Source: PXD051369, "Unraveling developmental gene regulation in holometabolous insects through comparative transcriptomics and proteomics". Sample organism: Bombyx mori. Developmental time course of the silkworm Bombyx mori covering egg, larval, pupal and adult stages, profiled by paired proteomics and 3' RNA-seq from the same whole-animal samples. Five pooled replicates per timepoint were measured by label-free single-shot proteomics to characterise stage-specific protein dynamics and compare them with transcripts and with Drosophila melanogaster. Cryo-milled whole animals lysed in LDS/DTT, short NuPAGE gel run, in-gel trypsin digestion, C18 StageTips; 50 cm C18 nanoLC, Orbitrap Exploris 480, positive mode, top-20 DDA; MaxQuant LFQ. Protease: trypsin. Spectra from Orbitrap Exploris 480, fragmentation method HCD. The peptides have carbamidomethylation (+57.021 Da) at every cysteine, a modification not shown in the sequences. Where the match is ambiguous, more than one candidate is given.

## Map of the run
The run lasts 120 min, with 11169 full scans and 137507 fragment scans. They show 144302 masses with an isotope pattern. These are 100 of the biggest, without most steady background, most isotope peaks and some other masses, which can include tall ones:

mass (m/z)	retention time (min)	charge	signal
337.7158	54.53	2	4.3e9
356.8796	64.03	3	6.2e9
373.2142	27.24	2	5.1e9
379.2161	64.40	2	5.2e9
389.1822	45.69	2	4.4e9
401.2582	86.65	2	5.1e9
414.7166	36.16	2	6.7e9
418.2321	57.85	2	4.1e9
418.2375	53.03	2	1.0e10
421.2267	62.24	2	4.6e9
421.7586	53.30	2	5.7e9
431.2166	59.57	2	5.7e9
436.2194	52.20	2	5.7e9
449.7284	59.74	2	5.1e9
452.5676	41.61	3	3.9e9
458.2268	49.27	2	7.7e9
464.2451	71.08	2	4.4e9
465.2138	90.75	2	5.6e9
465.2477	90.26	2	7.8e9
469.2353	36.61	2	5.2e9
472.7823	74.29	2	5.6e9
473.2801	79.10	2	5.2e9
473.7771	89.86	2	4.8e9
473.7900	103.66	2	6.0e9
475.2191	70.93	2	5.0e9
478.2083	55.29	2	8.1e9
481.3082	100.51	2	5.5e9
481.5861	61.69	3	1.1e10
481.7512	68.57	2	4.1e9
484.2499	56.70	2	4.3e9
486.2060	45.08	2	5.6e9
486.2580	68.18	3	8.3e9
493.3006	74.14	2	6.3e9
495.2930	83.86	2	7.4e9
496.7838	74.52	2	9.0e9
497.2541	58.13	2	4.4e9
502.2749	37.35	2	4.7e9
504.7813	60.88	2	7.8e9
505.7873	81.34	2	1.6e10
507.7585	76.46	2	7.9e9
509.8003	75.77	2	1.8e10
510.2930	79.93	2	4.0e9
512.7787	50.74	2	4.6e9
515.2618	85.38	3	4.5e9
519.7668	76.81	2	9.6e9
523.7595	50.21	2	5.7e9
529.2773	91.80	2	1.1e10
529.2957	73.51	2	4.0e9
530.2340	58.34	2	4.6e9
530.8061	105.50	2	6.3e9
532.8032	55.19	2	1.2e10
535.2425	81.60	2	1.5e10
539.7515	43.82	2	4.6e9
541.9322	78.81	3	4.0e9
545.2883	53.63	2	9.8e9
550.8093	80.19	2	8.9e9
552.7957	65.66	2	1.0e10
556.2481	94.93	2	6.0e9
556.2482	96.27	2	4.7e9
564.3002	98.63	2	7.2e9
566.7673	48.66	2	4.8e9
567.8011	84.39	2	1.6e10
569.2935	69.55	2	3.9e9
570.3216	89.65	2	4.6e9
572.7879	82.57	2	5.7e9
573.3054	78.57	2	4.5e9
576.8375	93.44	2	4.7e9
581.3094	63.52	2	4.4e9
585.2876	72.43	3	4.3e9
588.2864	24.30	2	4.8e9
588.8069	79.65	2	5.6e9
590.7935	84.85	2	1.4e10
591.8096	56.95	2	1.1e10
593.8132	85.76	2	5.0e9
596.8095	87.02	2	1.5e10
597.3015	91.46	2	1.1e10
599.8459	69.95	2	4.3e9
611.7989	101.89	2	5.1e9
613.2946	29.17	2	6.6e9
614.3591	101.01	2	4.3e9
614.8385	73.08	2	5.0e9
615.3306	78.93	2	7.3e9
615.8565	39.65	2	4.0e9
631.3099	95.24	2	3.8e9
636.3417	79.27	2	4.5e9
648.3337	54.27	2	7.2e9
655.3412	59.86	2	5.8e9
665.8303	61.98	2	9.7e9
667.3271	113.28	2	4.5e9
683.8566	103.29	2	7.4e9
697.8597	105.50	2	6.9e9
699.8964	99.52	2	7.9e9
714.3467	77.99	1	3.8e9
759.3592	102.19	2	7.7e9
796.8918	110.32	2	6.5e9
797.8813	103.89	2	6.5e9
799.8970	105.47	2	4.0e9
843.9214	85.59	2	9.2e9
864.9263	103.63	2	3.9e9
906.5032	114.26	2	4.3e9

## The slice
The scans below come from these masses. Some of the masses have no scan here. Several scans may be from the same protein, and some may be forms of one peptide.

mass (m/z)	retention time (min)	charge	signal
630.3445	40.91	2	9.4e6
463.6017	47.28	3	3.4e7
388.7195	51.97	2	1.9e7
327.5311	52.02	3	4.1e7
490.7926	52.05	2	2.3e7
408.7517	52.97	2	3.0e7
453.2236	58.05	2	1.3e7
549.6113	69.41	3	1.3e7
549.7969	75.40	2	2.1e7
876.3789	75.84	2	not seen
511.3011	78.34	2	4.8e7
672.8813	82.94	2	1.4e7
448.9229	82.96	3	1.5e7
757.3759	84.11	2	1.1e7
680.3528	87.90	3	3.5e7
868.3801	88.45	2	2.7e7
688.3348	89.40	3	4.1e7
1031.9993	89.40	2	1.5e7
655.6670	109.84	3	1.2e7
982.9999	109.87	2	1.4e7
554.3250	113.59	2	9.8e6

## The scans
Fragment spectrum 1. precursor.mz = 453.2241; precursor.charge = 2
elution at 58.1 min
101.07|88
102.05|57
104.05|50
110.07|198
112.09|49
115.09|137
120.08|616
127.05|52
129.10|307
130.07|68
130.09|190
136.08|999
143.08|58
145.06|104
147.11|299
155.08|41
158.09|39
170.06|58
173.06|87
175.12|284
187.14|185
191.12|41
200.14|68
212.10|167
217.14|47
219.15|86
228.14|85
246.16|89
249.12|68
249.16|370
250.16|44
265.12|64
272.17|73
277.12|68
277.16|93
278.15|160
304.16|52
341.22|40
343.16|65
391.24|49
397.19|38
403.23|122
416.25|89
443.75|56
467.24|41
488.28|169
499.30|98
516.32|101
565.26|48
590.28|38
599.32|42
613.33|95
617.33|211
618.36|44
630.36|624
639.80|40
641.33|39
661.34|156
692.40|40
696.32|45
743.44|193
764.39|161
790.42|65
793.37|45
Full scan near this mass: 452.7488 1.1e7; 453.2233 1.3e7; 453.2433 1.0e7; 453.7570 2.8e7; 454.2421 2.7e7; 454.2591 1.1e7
Candidate peptides:
#1 N[Deamidated]GDNLIMK | probable, 90%
From: DnaJ-1 (C7AQY9)
Identified fragments: 129.10 (y1-H2O) | 147.11 (y1) | 130.09 (y1-NH3) | 278.15 (y2) | 145.06 (a2) | 173.06 (b2) | 790.42 (y7) | 104.05 (imm(M)) | 391.24 (y3)

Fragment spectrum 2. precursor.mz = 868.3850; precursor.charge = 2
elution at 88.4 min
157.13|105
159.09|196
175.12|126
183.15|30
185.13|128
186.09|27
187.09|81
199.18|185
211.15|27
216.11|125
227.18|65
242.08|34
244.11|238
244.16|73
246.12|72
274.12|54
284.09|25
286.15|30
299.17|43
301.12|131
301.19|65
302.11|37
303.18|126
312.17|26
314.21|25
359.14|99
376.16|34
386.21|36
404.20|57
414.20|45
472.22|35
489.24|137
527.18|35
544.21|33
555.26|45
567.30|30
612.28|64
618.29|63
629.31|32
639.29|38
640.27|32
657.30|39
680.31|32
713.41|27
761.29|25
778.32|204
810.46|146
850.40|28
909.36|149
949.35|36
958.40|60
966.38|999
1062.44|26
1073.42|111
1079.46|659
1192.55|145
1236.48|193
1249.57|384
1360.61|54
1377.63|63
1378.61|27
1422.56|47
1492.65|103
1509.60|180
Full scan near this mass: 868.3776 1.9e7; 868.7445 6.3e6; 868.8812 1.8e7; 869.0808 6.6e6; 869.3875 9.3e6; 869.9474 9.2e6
Candidate peptides:
#1 GWDQGLLGMCEGEQR | secure, 99%
From: peptidylprolyl isomerase (A0A8R1WK12)
Identified fragments: 966.38 (y8) | 1079.46 (y9) | 1249.57 (y11) | 244.11 (b2) | 778.32 (y6) | 159.09 (imm(W)) | 199.18 (int(LL-CO)) | 909.36 (y7) | 1192.55 (y10) | 489.24 (y4) | 301.12 (int(DQG)) | 303.18 (y2) | 175.12 (y1) | 216.11 (a2) | 1492.65 (y13) | 359.14 (b3) | 227.18 (int(LL)) | 1377.63 (y12) | 618.29 (y5) | 1360.61 (y12-NH3) | 274.12 (int(WD-CO)) | 414.20 (int(DQGL)) | 299.17 (int(QGL)) | 657.30 (b6) | 639.29 (b6-H2O) | 302.11 (int(WD)) | 949.35 (y8-NH3) | 472.22 (y4-NH3) | 527.18 (b5-NH3) | 544.21 (b5) | 640.27 (b6-NH3) | 680.31 (y12-H2O²⁺) | 286.15 (y2-NH3) | 186.09 (int(QG)) | 1062.44 (y9-NH3) | 761.29 (y6-NH3)

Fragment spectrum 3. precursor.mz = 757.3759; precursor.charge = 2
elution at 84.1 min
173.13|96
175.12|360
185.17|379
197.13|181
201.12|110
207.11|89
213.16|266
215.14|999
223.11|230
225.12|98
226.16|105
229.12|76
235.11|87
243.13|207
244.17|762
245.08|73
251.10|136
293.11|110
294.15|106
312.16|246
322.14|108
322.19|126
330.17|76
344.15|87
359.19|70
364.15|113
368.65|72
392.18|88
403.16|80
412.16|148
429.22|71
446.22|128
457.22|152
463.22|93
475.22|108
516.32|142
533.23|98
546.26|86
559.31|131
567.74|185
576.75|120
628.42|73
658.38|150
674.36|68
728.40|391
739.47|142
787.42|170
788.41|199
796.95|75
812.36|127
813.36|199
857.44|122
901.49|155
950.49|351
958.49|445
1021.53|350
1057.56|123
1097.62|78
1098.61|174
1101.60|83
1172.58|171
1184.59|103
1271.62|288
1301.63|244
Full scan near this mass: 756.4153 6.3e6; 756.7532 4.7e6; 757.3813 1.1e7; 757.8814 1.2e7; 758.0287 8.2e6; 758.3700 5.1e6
Candidate peptides:
#1 EISYAYEVLSDPK | secure, 99%
From: DnaJ-1 (C7AQY9)
Identified fragments: 215.14 (a2) | 244.17 (y2) | 950.49 (y8) | 1021.53 (y9) | 1271.62 (y11) | 312.16 (b3-H2O) | 243.13 (b2) | 787.42 (y7) | 658.38 (y6) | 559.31 (y5) | 446.22 (y4) | 364.15 (int(AYE)) | 322.14 (int(SYA)) | 475.22 (b4-H2O) | 226.16 (y2-H2O) | 1184.59 (y10) | 225.12 (b2-H2O) | 463.22 (int(AYEV)) | 392.18 (int(YEV)) | 546.26 (b5-H2O) | 330.17 (b3) | 359.19 (y3)

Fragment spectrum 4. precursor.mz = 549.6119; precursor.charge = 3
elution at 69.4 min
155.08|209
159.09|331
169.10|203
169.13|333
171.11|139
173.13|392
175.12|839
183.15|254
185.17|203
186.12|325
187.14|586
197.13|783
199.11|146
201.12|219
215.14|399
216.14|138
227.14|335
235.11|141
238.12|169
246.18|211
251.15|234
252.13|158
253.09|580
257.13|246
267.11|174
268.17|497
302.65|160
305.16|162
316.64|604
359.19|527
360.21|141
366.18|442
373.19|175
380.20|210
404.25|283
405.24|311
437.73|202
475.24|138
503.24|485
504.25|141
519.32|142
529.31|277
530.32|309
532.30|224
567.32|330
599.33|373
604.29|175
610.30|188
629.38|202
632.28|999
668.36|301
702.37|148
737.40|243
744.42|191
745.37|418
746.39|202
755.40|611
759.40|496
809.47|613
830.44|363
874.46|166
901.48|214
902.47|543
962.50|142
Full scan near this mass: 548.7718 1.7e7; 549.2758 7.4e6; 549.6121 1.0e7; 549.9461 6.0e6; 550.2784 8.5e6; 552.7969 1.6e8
Candidate peptides:
#1 DHIHEIFSTYGTVK | secure, 99%
From: Ribonucleic acid binding protein S1 (692840, Q2F657)
Identified fragments: 632.28 (b5) | 755.40 (y7) | 316.64 (b5²⁺) | 253.09 (b2) | 902.47 (y8) | 503.24 (b4) | 366.18 (b3) | 745.37 (b6) | 567.32 (y5) | 668.36 (y6) | 404.25 (y4) | 246.18 (y2) | 380.20 (int(IHE)) | 604.29 (a5) | 373.19 (b6²⁺) | 252.13 (b4²⁺) | 475.24 (a4)

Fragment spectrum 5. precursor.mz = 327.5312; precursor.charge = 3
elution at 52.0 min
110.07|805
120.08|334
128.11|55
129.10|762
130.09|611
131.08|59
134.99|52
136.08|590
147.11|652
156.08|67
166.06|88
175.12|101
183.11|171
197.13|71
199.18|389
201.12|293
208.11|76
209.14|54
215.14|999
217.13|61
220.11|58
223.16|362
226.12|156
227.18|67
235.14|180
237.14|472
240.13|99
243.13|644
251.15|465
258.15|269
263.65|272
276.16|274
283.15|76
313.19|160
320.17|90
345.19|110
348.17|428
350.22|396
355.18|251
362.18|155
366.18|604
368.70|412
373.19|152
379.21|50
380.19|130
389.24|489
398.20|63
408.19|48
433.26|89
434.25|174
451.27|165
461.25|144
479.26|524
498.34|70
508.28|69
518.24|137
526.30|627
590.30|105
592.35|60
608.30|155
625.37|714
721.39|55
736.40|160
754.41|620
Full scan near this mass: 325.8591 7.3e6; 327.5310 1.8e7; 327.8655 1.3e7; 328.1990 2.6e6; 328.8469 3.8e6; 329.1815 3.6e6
Candidate peptides:
#1 ILEVHIEK | secure, 99%
From: DnaJ-1 (C7AQY9)
Identified fragments: 110.07 (imm(H)) | 129.10 (y1-H2O) | 625.37 (y5) | 147.11 (y1) | 526.30 (y4) | 754.41 (y6) | 130.09 (y1-NH3) | 366.18 (int(EVH)) | 479.26 (int(LEVH)) | 389.24 (y3) | 348.17 (int(EVH-H2O)) | 368.70 (y6-H2O²⁺) | 350.22 (int(VHI)) | 199.18 (a2) | 276.16 (y2) | 263.65 (y4²⁺) | 258.15 (y2-H2O) | 434.25 (y7²⁺) | 736.40 (y6-H2O) | 313.19 (y5²⁺) | 362.18 (int(HIE-H2O)) | 380.19 (int(HIE)) | 227.18 (b2) | 592.35 (b5)

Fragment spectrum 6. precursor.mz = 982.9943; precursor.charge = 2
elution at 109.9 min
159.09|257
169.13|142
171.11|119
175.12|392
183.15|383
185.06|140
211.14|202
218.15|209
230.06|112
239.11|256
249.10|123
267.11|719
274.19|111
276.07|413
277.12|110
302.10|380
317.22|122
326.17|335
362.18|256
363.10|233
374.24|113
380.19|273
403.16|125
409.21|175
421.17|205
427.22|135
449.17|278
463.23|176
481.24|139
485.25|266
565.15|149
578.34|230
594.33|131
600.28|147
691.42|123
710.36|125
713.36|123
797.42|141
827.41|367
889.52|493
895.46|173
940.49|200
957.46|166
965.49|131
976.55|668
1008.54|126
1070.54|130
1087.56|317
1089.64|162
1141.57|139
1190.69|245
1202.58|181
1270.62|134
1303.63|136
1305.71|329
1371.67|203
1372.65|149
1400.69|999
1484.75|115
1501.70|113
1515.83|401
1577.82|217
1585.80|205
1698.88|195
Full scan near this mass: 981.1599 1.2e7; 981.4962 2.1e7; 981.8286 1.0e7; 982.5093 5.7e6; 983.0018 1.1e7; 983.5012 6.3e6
Candidate peptides:
#1 HEITLTEALCGFEFVAK | secure, 99%
From: DnaJ-1 (C7AQY9)
Identified fragments: 267.11 (b2) | 380.19 (b3) | 239.11 (a2) | 362.18 (b3-H2O) | 218.15 (y2) | 1585.80 (y14) | 1371.67 (y12) | 1698.88 (y15) | 463.23 (b4-H2O) | 895.46 (b8) | 957.46 (y8) | 1372.65 (b12) | 797.42 (y7) | 481.24 (b4) | 1141.57 (y10) | 1270.62 (y11) | 594.33 (b5) | 1070.54 (y9) | 1008.54 (b9) | 249.10 (b2-H2O) | 317.22 (y3) | 1484.75 (y13) | 1501.70 (b13)
Probably co-isolated: CDSSDPTDFINLDYFR, charge 2, m/z 982.92; its peaks: 175.12 (y1) | 276.07 (b2) | 363.10 (b3) | 485.25 (y3) | 600.28 (y4) | 713.36 (y5) | 827.41 (y6) | 940.49 (y7) | 1087.56 (y8) | 1202.58 (y9) | 1303.63 (y10) | 1400.69 (y11)

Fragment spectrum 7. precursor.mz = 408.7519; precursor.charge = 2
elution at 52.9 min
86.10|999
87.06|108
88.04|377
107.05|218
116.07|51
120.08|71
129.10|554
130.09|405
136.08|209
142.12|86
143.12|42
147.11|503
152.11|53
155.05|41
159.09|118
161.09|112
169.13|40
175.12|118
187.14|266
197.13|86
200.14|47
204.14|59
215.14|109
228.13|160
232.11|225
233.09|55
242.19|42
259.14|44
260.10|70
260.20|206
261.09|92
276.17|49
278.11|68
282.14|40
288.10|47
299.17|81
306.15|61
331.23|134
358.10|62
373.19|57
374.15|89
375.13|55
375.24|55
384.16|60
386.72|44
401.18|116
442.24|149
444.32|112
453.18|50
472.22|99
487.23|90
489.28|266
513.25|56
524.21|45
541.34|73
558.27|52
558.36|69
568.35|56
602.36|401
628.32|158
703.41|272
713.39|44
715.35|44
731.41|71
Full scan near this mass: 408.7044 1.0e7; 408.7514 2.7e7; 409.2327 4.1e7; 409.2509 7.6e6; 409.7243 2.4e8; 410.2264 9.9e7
Candidate peptides:
#1 LTLNVTR | probable, 95%
From: Ribonucleic acid binding protein S1 (692840, Q2F657)
Identified fragments: 86.10 (imm(L/I)) | 602.36 (y5) | 703.41 (y6) | 489.28 (y4) | 187.14 (a2) | 175.12 (y1) | 215.14 (b2) | 87.06 (imm(N)) | 197.13 (b2-H2O) | 541.34 (b5) | 375.24 (y3) | 276.17 (y2) | 259.14 (y2-NH3)

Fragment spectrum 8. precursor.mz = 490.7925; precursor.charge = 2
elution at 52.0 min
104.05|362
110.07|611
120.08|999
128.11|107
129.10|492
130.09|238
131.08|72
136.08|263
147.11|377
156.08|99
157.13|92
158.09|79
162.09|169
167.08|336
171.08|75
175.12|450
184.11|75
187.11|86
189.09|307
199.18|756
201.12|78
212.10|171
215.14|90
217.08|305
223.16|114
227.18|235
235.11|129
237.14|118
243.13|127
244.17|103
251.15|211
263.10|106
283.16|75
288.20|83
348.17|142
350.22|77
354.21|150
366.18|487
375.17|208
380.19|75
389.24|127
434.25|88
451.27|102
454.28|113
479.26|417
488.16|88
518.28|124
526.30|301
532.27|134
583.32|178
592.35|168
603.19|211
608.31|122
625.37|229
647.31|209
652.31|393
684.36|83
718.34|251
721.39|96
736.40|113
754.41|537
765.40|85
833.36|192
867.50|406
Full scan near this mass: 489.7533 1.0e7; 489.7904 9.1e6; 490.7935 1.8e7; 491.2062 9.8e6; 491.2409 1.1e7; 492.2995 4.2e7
The same neutral mass as scan 5, at another charge and at about the same time. The peaks in common include scan 5's b2, b5, y1, y3, y4, y5, y6 and y7²⁺.
Candidate peptides:
#1 ILEVHIEK | secure, 99%
From: DnaJ-1 (C7AQY9)
Identified fragments: 199.18 (a2) | 110.07 (imm(H)) | 754.41 (y6) | 129.10 (y1-H2O) | 366.18 (int(EVH)) | 479.26 (int(LEVH)) | 867.50 (y7) | 147.11 (y1) | 526.30 (y4) | 130.09 (y1-NH3) | 227.18 (b2) | 625.37 (y5) | 592.35 (b5) | 348.17 (int(EVH-H2O)) | 389.24 (y3) | 736.40 (y6-H2O) | 434.25 (y7²⁺) | 350.22 (int(VHI)) | 380.19 (int(HIE))

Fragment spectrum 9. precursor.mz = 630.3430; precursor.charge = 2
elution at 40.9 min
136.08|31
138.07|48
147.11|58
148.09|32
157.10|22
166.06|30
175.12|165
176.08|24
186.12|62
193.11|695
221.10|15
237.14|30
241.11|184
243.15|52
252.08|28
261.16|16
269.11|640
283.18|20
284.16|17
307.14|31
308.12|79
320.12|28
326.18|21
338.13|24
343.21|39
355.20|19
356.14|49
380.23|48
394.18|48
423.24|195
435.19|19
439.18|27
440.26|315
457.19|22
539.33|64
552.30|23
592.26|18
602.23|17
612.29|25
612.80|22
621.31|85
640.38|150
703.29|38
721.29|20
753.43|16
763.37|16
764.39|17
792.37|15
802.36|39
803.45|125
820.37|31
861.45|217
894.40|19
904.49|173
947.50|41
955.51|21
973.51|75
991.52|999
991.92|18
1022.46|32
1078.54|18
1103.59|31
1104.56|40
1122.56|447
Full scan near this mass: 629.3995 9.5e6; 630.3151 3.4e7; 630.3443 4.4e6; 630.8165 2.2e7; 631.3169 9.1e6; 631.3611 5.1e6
Candidate peptides:
#1 GVGGKPGSLISCK | probable, 90%
From: DnaJ-1 (C7AQY9)
Identified fragments: 861.45 (y8) | 186.12 (a3) | 147.11 (y1) | 394.18 (y3) | 307.14 (y2) | 1103.59 (y11) | 552.30 (y11²⁺) | 157.10 (b2) | 764.39 (y7) | 753.43 (b9)
Probably co-isolated: HMSTYTVPPAR, charge 2, m/z 630.31; its peaks: 175.12 (y1) | 269.11 (b2) | 343.21 (y3) | 356.14 (b3) | 440.26 (y4) | 457.19 (b4) | 539.33 (y5) | 640.38 (y6) | 721.29 (b6) | 803.45 (y7) | 820.37 (b7) | 904.49 (y8) | 991.52 (y9) | 1122.56 (y10)

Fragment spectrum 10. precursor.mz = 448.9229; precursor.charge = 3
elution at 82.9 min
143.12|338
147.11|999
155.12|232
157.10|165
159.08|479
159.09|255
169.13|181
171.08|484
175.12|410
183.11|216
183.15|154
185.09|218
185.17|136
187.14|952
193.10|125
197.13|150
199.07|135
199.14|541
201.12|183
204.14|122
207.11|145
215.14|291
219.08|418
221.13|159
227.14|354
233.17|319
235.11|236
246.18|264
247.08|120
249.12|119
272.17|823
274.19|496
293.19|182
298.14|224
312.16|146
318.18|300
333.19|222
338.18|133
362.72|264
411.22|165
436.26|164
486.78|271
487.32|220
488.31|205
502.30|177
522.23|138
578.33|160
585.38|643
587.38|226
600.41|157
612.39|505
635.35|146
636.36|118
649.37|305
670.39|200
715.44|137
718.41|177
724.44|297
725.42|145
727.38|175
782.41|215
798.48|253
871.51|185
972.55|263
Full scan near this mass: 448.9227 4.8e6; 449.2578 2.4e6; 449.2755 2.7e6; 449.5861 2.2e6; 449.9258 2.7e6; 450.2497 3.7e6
Candidate peptides:
#1 SATLTFHVELVK | secure, 99%
From: peptidylprolyl isomerase (A0A8R1WK12)
Identified fragments: 147.11 (y1) | 159.08 (b2) | 724.44 (y6) | 486.78 (y8²⁺) | 246.18 (y2) | 362.72 (y6²⁺) | 972.55 (y8) | 587.38 (y5) | 488.31 (y4) | 871.51 (y7) | 436.26 (y7²⁺)

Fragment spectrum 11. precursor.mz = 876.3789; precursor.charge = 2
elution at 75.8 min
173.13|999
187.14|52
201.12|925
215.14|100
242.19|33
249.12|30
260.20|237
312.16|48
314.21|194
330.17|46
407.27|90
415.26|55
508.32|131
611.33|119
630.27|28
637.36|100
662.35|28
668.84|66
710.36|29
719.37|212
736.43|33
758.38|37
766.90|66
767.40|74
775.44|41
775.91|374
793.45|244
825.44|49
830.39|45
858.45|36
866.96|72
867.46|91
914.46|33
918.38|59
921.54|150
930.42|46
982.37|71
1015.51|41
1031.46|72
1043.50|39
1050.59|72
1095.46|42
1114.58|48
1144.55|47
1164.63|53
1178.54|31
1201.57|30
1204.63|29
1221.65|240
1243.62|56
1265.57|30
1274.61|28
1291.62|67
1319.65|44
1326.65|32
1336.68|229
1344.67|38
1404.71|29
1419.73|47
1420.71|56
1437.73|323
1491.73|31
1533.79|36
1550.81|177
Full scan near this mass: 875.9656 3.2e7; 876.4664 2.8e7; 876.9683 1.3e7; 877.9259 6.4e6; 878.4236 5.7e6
Against scan 2, this peptide measures about 15.99 Da heavier. Moved by the same mass: scan 2's y8 to 982.37, y9 to 1095.46, y11 to 1265.57.
Candidate peptides:
#1 GWDQGLLGM[Oxidation]CEGEQR | uncertain, 60%
#2 other | uncertain, 40%
From: peptidylprolyl isomerase (A0A8R1WK12), if the peptide is right
Identified fragments: 1031.46 (y9-CH4SO) | 982.37 (y8) | 918.38 (y8-CH4SO) | 1144.55 (y10-CH4SO) | 1095.46 (y9) | 1201.57 (y11-CH4SO) | 1265.57 (y11)

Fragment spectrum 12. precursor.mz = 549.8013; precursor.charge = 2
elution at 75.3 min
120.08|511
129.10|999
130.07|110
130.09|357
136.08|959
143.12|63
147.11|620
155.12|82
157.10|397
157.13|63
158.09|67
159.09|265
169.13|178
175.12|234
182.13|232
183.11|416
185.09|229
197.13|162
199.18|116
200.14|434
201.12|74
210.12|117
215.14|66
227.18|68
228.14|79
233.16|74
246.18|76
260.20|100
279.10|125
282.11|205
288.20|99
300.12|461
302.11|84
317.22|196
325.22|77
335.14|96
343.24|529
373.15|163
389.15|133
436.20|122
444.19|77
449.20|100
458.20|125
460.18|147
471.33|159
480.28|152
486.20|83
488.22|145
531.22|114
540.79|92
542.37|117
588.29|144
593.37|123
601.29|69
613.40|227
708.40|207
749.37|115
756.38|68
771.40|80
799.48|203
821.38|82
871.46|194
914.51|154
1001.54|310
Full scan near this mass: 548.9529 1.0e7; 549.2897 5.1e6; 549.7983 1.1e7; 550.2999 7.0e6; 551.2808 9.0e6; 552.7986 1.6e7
Candidate peptides:
#1 QVYDLYGLK | probable, 90%
From: DnaJ-1 (C7AQY9)
Identified fragments: 129.10 (y1-H2O) | 136.08 (imm(Y)) | 147.11 (y1) | 200.14 (a2) | 130.09 (y1-NH3) | 708.40 (y6) | 317.22 (y3) | 871.46 (y7) | 480.28 (y4) | 488.22 (b4-H2O) | 593.37 (y5) | 210.12 (b2-H2O) | 260.20 (y2) | 449.20 (int(DLYG)) | 540.79 (p-H2O²⁺) | 821.38 (b7-H2O) | 228.14 (b2)

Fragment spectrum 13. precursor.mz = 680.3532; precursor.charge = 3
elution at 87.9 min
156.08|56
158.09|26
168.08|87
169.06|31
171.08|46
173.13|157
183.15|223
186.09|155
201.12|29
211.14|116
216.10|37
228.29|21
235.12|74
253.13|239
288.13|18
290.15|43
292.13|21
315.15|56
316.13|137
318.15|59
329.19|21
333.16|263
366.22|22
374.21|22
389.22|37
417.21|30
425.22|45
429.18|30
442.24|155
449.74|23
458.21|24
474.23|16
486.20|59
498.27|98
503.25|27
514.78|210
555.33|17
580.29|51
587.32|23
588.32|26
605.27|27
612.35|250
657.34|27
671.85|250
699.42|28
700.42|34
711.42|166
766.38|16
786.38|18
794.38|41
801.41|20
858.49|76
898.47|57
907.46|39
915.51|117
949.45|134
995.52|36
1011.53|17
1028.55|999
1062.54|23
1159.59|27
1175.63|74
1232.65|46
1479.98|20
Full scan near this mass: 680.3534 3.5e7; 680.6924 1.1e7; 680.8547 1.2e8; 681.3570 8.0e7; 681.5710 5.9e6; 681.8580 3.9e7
Candidate peptides: no confident match

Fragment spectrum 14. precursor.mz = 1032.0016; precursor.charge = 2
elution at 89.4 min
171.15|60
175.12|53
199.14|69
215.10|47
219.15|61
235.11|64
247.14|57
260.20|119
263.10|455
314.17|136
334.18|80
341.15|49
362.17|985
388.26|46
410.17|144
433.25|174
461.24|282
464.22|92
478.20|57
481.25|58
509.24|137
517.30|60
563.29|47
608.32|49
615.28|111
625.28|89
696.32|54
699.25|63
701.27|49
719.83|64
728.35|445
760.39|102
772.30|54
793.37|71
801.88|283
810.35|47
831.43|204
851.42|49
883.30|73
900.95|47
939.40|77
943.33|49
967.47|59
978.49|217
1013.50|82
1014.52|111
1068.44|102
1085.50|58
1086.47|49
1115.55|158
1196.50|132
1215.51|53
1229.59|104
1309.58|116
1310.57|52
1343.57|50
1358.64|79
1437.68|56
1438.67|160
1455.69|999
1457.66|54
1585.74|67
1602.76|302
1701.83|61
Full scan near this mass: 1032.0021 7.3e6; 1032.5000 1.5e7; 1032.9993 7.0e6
Candidate peptides:
#1 FDVVFPENHFANEEQLK | secure, 99%
From: DnaJ-1 (C7AQY9)
Identified fragments: 1455.69 (y12) | 362.17 (b3) | 263.10 (b2) | 728.35 (y12²⁺) | 1602.76 (y13) | 801.88 (y13²⁺) | 461.24 (b4) | 978.49 (y8) | 831.43 (y7) | 433.25 (a4) | 1438.67 (y12-NH3) | 1115.55 (y9) | 314.17 (int(DVV)) | 260.20 (y2) | 1229.59 (y10) | 760.39 (y6) | 625.28 (int(PENHF)) | 334.18 (a3) | 1358.64 (y11) | 793.37 (y13-NH3²⁺) | 199.14 (int(VV)) | 1585.74 (y13-NH3) | 719.83 (y12-NH3²⁺) | 235.11 (a2) | 1701.83 (y14) | 219.15 (int(VF-CO)) | 171.15 (int(VV-CO)) | 517.30 (y4) | 247.14 (int(VF)) | 478.20 (int(PENH)) | 1437.68 (y12-H2O) | 341.15 (int(PEN)) | 851.42 (y14²⁺) | 215.10 (int(DV)) | 900.95 (y15²⁺) | 388.26 (y3)

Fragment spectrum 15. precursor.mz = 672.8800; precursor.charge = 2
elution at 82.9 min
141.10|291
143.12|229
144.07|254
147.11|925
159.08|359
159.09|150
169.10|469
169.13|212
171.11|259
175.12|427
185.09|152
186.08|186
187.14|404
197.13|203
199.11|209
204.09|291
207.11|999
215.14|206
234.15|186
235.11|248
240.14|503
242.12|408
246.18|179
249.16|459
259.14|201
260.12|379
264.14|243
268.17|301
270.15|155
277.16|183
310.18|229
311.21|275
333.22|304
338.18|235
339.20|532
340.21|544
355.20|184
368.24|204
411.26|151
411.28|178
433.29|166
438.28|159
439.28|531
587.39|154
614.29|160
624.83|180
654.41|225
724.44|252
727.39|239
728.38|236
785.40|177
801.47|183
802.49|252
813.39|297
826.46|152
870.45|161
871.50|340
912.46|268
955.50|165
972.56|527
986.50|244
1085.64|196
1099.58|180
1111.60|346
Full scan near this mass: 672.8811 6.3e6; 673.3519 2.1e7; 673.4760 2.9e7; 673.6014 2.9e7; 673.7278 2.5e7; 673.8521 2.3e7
Same neutral mass as scan 10, in a different charge state and at about the same time. The peaks in common include that scan's b2, y1, y2, y6, y7 and y8.
Candidate peptides:
#1 SATLTFHVELVK | secure, 99%
From: peptidylprolyl isomerase (A0A8R1WK12)
Identified fragments: 147.11 (y1) | 972.56 (y8) | 242.12 (b3-H2O) | 260.12 (b3) | 159.08 (b2) | 871.50 (y7) | 724.44 (y6) | 986.50 (b9) | 1085.64 (y9) | 355.20 (b4-H2O) | 1099.58 (b10) | 246.18 (y2)

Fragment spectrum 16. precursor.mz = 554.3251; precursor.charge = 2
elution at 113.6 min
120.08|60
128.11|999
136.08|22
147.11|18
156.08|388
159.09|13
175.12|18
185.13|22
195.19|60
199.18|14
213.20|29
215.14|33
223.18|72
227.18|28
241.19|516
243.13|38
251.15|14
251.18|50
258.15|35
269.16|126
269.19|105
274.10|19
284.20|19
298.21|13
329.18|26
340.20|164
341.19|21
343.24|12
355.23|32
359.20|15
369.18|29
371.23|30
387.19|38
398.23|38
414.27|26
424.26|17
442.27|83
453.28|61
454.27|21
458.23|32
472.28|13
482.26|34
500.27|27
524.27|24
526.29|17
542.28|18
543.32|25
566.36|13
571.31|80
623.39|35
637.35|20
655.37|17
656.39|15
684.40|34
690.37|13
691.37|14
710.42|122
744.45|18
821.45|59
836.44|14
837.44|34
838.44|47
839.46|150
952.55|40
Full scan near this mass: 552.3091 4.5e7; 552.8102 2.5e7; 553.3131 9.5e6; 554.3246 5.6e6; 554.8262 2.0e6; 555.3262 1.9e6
Candidate peptides: not identified

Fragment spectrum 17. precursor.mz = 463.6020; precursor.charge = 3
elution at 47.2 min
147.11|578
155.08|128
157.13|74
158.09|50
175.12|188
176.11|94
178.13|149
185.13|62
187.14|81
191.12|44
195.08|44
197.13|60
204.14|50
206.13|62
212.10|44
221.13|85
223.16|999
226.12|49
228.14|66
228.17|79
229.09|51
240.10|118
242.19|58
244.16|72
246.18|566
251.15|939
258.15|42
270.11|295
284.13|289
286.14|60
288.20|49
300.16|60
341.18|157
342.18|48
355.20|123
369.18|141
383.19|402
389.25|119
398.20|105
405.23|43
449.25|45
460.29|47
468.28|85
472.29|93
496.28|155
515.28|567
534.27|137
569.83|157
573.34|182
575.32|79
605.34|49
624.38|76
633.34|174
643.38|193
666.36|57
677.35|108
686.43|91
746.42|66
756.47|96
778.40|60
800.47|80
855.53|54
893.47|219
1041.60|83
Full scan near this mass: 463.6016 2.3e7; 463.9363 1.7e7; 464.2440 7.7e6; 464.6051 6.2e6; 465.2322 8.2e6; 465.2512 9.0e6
Candidate peptides:
#1 HLPGEVIKPGDVK | secure, 99%
From: DnaJ-1 (C7AQY9)
Identified fragments: 223.16 (a2) | 251.15 (b2) | 147.11 (y1) | 515.28 (y5) | 246.18 (y2) | 383.19 (int(PGEV)) | 270.11 (int(PGD)) | 284.13 (int(PGE)) | 643.38 (y6) | 633.34 (b6) | 569.83 (y11²⁺) | 496.28 (int(PGEVI)) | 369.18 (int(PGDV)) | 534.27 (b5) | 155.08 (int(PG)) | 398.20 (int(KPGD)) | 756.47 (y7) | 1041.60 (y10) | 228.17 (y2-H2O) | 624.38 (int(PGEVIK)) | 746.42 (b7) | 286.14 (int(GEV)) | 242.19 (int(IK)) | 855.53 (y8) | 605.34 (a6) | 258.15 (y5²⁺)

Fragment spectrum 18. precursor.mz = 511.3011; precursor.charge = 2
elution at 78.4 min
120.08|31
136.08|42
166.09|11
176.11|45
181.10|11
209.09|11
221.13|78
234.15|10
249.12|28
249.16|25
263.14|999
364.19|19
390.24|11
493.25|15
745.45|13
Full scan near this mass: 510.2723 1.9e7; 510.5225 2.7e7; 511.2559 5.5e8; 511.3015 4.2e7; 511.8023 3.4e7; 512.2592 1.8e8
Candidate peptides:
#1 LYEILGVSK | probable, 90%
From: DnaJ-1 (C7AQY9)
Identified fragments: 136.08 (imm(Y)) | 249.16 (a2) | 745.45 (y7) | 390.24 (y4) | 234.15 (y2)

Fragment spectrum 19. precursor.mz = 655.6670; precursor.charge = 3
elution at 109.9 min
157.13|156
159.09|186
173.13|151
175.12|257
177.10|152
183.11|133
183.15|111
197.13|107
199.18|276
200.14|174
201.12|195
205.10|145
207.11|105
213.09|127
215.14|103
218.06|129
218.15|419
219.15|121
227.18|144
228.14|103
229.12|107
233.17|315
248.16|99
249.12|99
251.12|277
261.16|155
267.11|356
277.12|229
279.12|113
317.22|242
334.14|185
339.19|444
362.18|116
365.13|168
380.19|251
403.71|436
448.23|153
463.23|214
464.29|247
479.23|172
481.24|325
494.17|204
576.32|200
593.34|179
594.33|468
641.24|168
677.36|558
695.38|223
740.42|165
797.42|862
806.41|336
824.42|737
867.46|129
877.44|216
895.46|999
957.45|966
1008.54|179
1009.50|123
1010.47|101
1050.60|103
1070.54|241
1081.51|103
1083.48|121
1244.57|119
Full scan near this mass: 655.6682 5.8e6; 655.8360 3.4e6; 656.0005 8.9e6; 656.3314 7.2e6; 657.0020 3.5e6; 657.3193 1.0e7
The same neutral mass as scan 6, in a different charge state and at about the same time. Shared peaks include that scan's b5, b8, b9, y2, y3, y7, y8 and y9.
Candidate peptides:
#1 HEITLTEALCGFEFVAK | secure, 99%
From: DnaJ-1 (C7AQY9)
Identified fragments: 895.46 (b8) | 957.45 (y8) | 797.42 (y7) | 824.42 (b7) | 677.36 (b6-H2O) | 594.33 (b5) | 339.19 (b6-H2O²⁺) | 403.71 (b7-H2O²⁺) | 218.15 (y2) | 267.11 (b2) | 806.41 (b7-H2O) | 481.24 (b4) | 380.19 (b3) | 464.29 (y4) | 317.22 (y3) | 1070.54 (y9) | 277.12 (int(FE)) | 695.38 (b6) | 877.44 (b8-H2O) | 463.23 (b4-H2O) | 494.17 (int(CGFE)) | 576.32 (b5-H2O) | 201.12 (y2-NH3) | 334.14 (int(GFE)) | 1008.54 (b9) | 593.34 (y5) | 200.14 (y2-H2O) | 479.23 (y8²⁺) | 365.13 (int(CGF)) | 448.23 (b8²⁺) | 177.10 (int(GF-CO)) | 205.10 (int(GF)) | 218.06 (int(CG)) | 867.46 (a8) | 362.18 (b3-H2O) | 197.13 (int(IT-H2O)) | 215.14 (int(IT)) | 249.12 (int(FE-CO))

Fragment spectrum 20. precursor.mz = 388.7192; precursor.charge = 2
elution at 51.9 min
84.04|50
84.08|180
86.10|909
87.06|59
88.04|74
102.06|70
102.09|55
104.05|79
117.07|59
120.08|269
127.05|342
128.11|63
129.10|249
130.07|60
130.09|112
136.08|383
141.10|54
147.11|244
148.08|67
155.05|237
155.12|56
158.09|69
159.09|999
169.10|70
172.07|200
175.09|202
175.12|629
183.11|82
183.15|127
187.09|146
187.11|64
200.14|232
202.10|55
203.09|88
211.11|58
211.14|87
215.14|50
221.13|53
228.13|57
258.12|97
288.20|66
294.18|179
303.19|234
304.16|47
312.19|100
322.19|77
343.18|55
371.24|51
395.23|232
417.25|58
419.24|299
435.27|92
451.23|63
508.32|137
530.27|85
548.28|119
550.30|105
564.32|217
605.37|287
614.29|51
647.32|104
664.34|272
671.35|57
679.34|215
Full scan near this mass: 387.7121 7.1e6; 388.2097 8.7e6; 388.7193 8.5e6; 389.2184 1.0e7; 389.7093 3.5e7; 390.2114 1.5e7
Candidate peptides:
#1 GNPLTFK | secure, 99%
From: peptidylprolyl isomerase (A0A8R1WK12)
Identified fragments: 86.10 (imm(L/I)) | 605.37 (y5) | 120.08 (imm(F)) | 129.10 (y1-H2O) | 147.11 (y1) | 155.05 (b2-NH3) | 303.19 (y5²⁺) | 395.23 (y3) | 172.07 (b2) | 84.08 (imm(K-NH3)) | 294.18 (y2) | 508.32 (y4) | 130.09 (y1-NH3) | 312.19 (int(PLT)) | 87.06 (imm(N))

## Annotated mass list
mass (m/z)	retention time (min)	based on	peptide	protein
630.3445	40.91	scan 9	GVGGKPGSLISCK	DnaJ-1 (C7AQY9)
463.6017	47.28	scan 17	HLPGEVIKPGDVK	DnaJ-1 (C7AQY9)
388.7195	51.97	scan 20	GNPLTFK	peptidylprolyl isomerase (A0A8R1WK12)
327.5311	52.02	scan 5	ILEVHIEK	DnaJ-1 (C7AQY9)
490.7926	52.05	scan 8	ILEVHIEK	DnaJ-1 (C7AQY9)
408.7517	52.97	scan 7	LTLNVTR	Ribonucleic acid binding protein S1 (Q2F657)
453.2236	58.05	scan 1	N[Deamidated]GDNLIMK	DnaJ-1 (C7AQY9)
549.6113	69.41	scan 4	DHIHEIFSTYGTVK	Ribonucleic acid binding protein S1 (Q2F657)
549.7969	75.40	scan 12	QVYDLYGLK	DnaJ-1 (C7AQY9)
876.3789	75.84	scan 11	GWDQGLLGM[Oxidation]CEGEQR (uncertain)	peptidylprolyl isomerase (A0A8R1WK12), if the peptide is right
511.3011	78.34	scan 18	LYEILGVSK	DnaJ-1 (C7AQY9)
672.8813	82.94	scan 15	SATLTFHVELVK	peptidylprolyl isomerase (A0A8R1WK12)
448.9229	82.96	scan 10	SATLTFHVELVK	peptidylprolyl isomerase (A0A8R1WK12)
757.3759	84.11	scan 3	EISYAYEVLSDPK	DnaJ-1 (C7AQY9)
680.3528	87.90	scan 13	not assigned	-
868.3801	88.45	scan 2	GWDQGLLGMCEGEQR	peptidylprolyl isomerase (A0A8R1WK12)
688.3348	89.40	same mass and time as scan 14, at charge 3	FDVVFPENHFANEEQLK	DnaJ-1 (C7AQY9)
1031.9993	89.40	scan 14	FDVVFPENHFANEEQLK	DnaJ-1 (C7AQY9)
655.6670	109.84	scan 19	HEITLTEALCGFEFVAK	DnaJ-1 (C7AQY9)
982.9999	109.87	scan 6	HEITLTEALCGFEFVAK	DnaJ-1 (C7AQY9)
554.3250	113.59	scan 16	not assigned	-

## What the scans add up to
- Scans 1, 3, 5, 6, 8, 9, 12, 14, 17, 18 and 19: 9 peptides of DnaJ-1 (C7AQY9). These scans cover residues 6-14, 46-58, 61-69, 146-158, 214-221, 261-285, 296-308 and 331-347 of its 408 residues.
- Scans 2, 10, 15 and 20: 3 peptides of peptidylprolyl isomerase (A0A8R1WK12). These scans cover residues 77-83, 92-106 and 128-139 of its 146 residues. Scan 11 may belong here too.
- Scans 4 and 7: 2 peptides of Ribonucleic acid binding protein S1 (692840, Q2F657). These scans cover residues 155-175 of its 293 residues.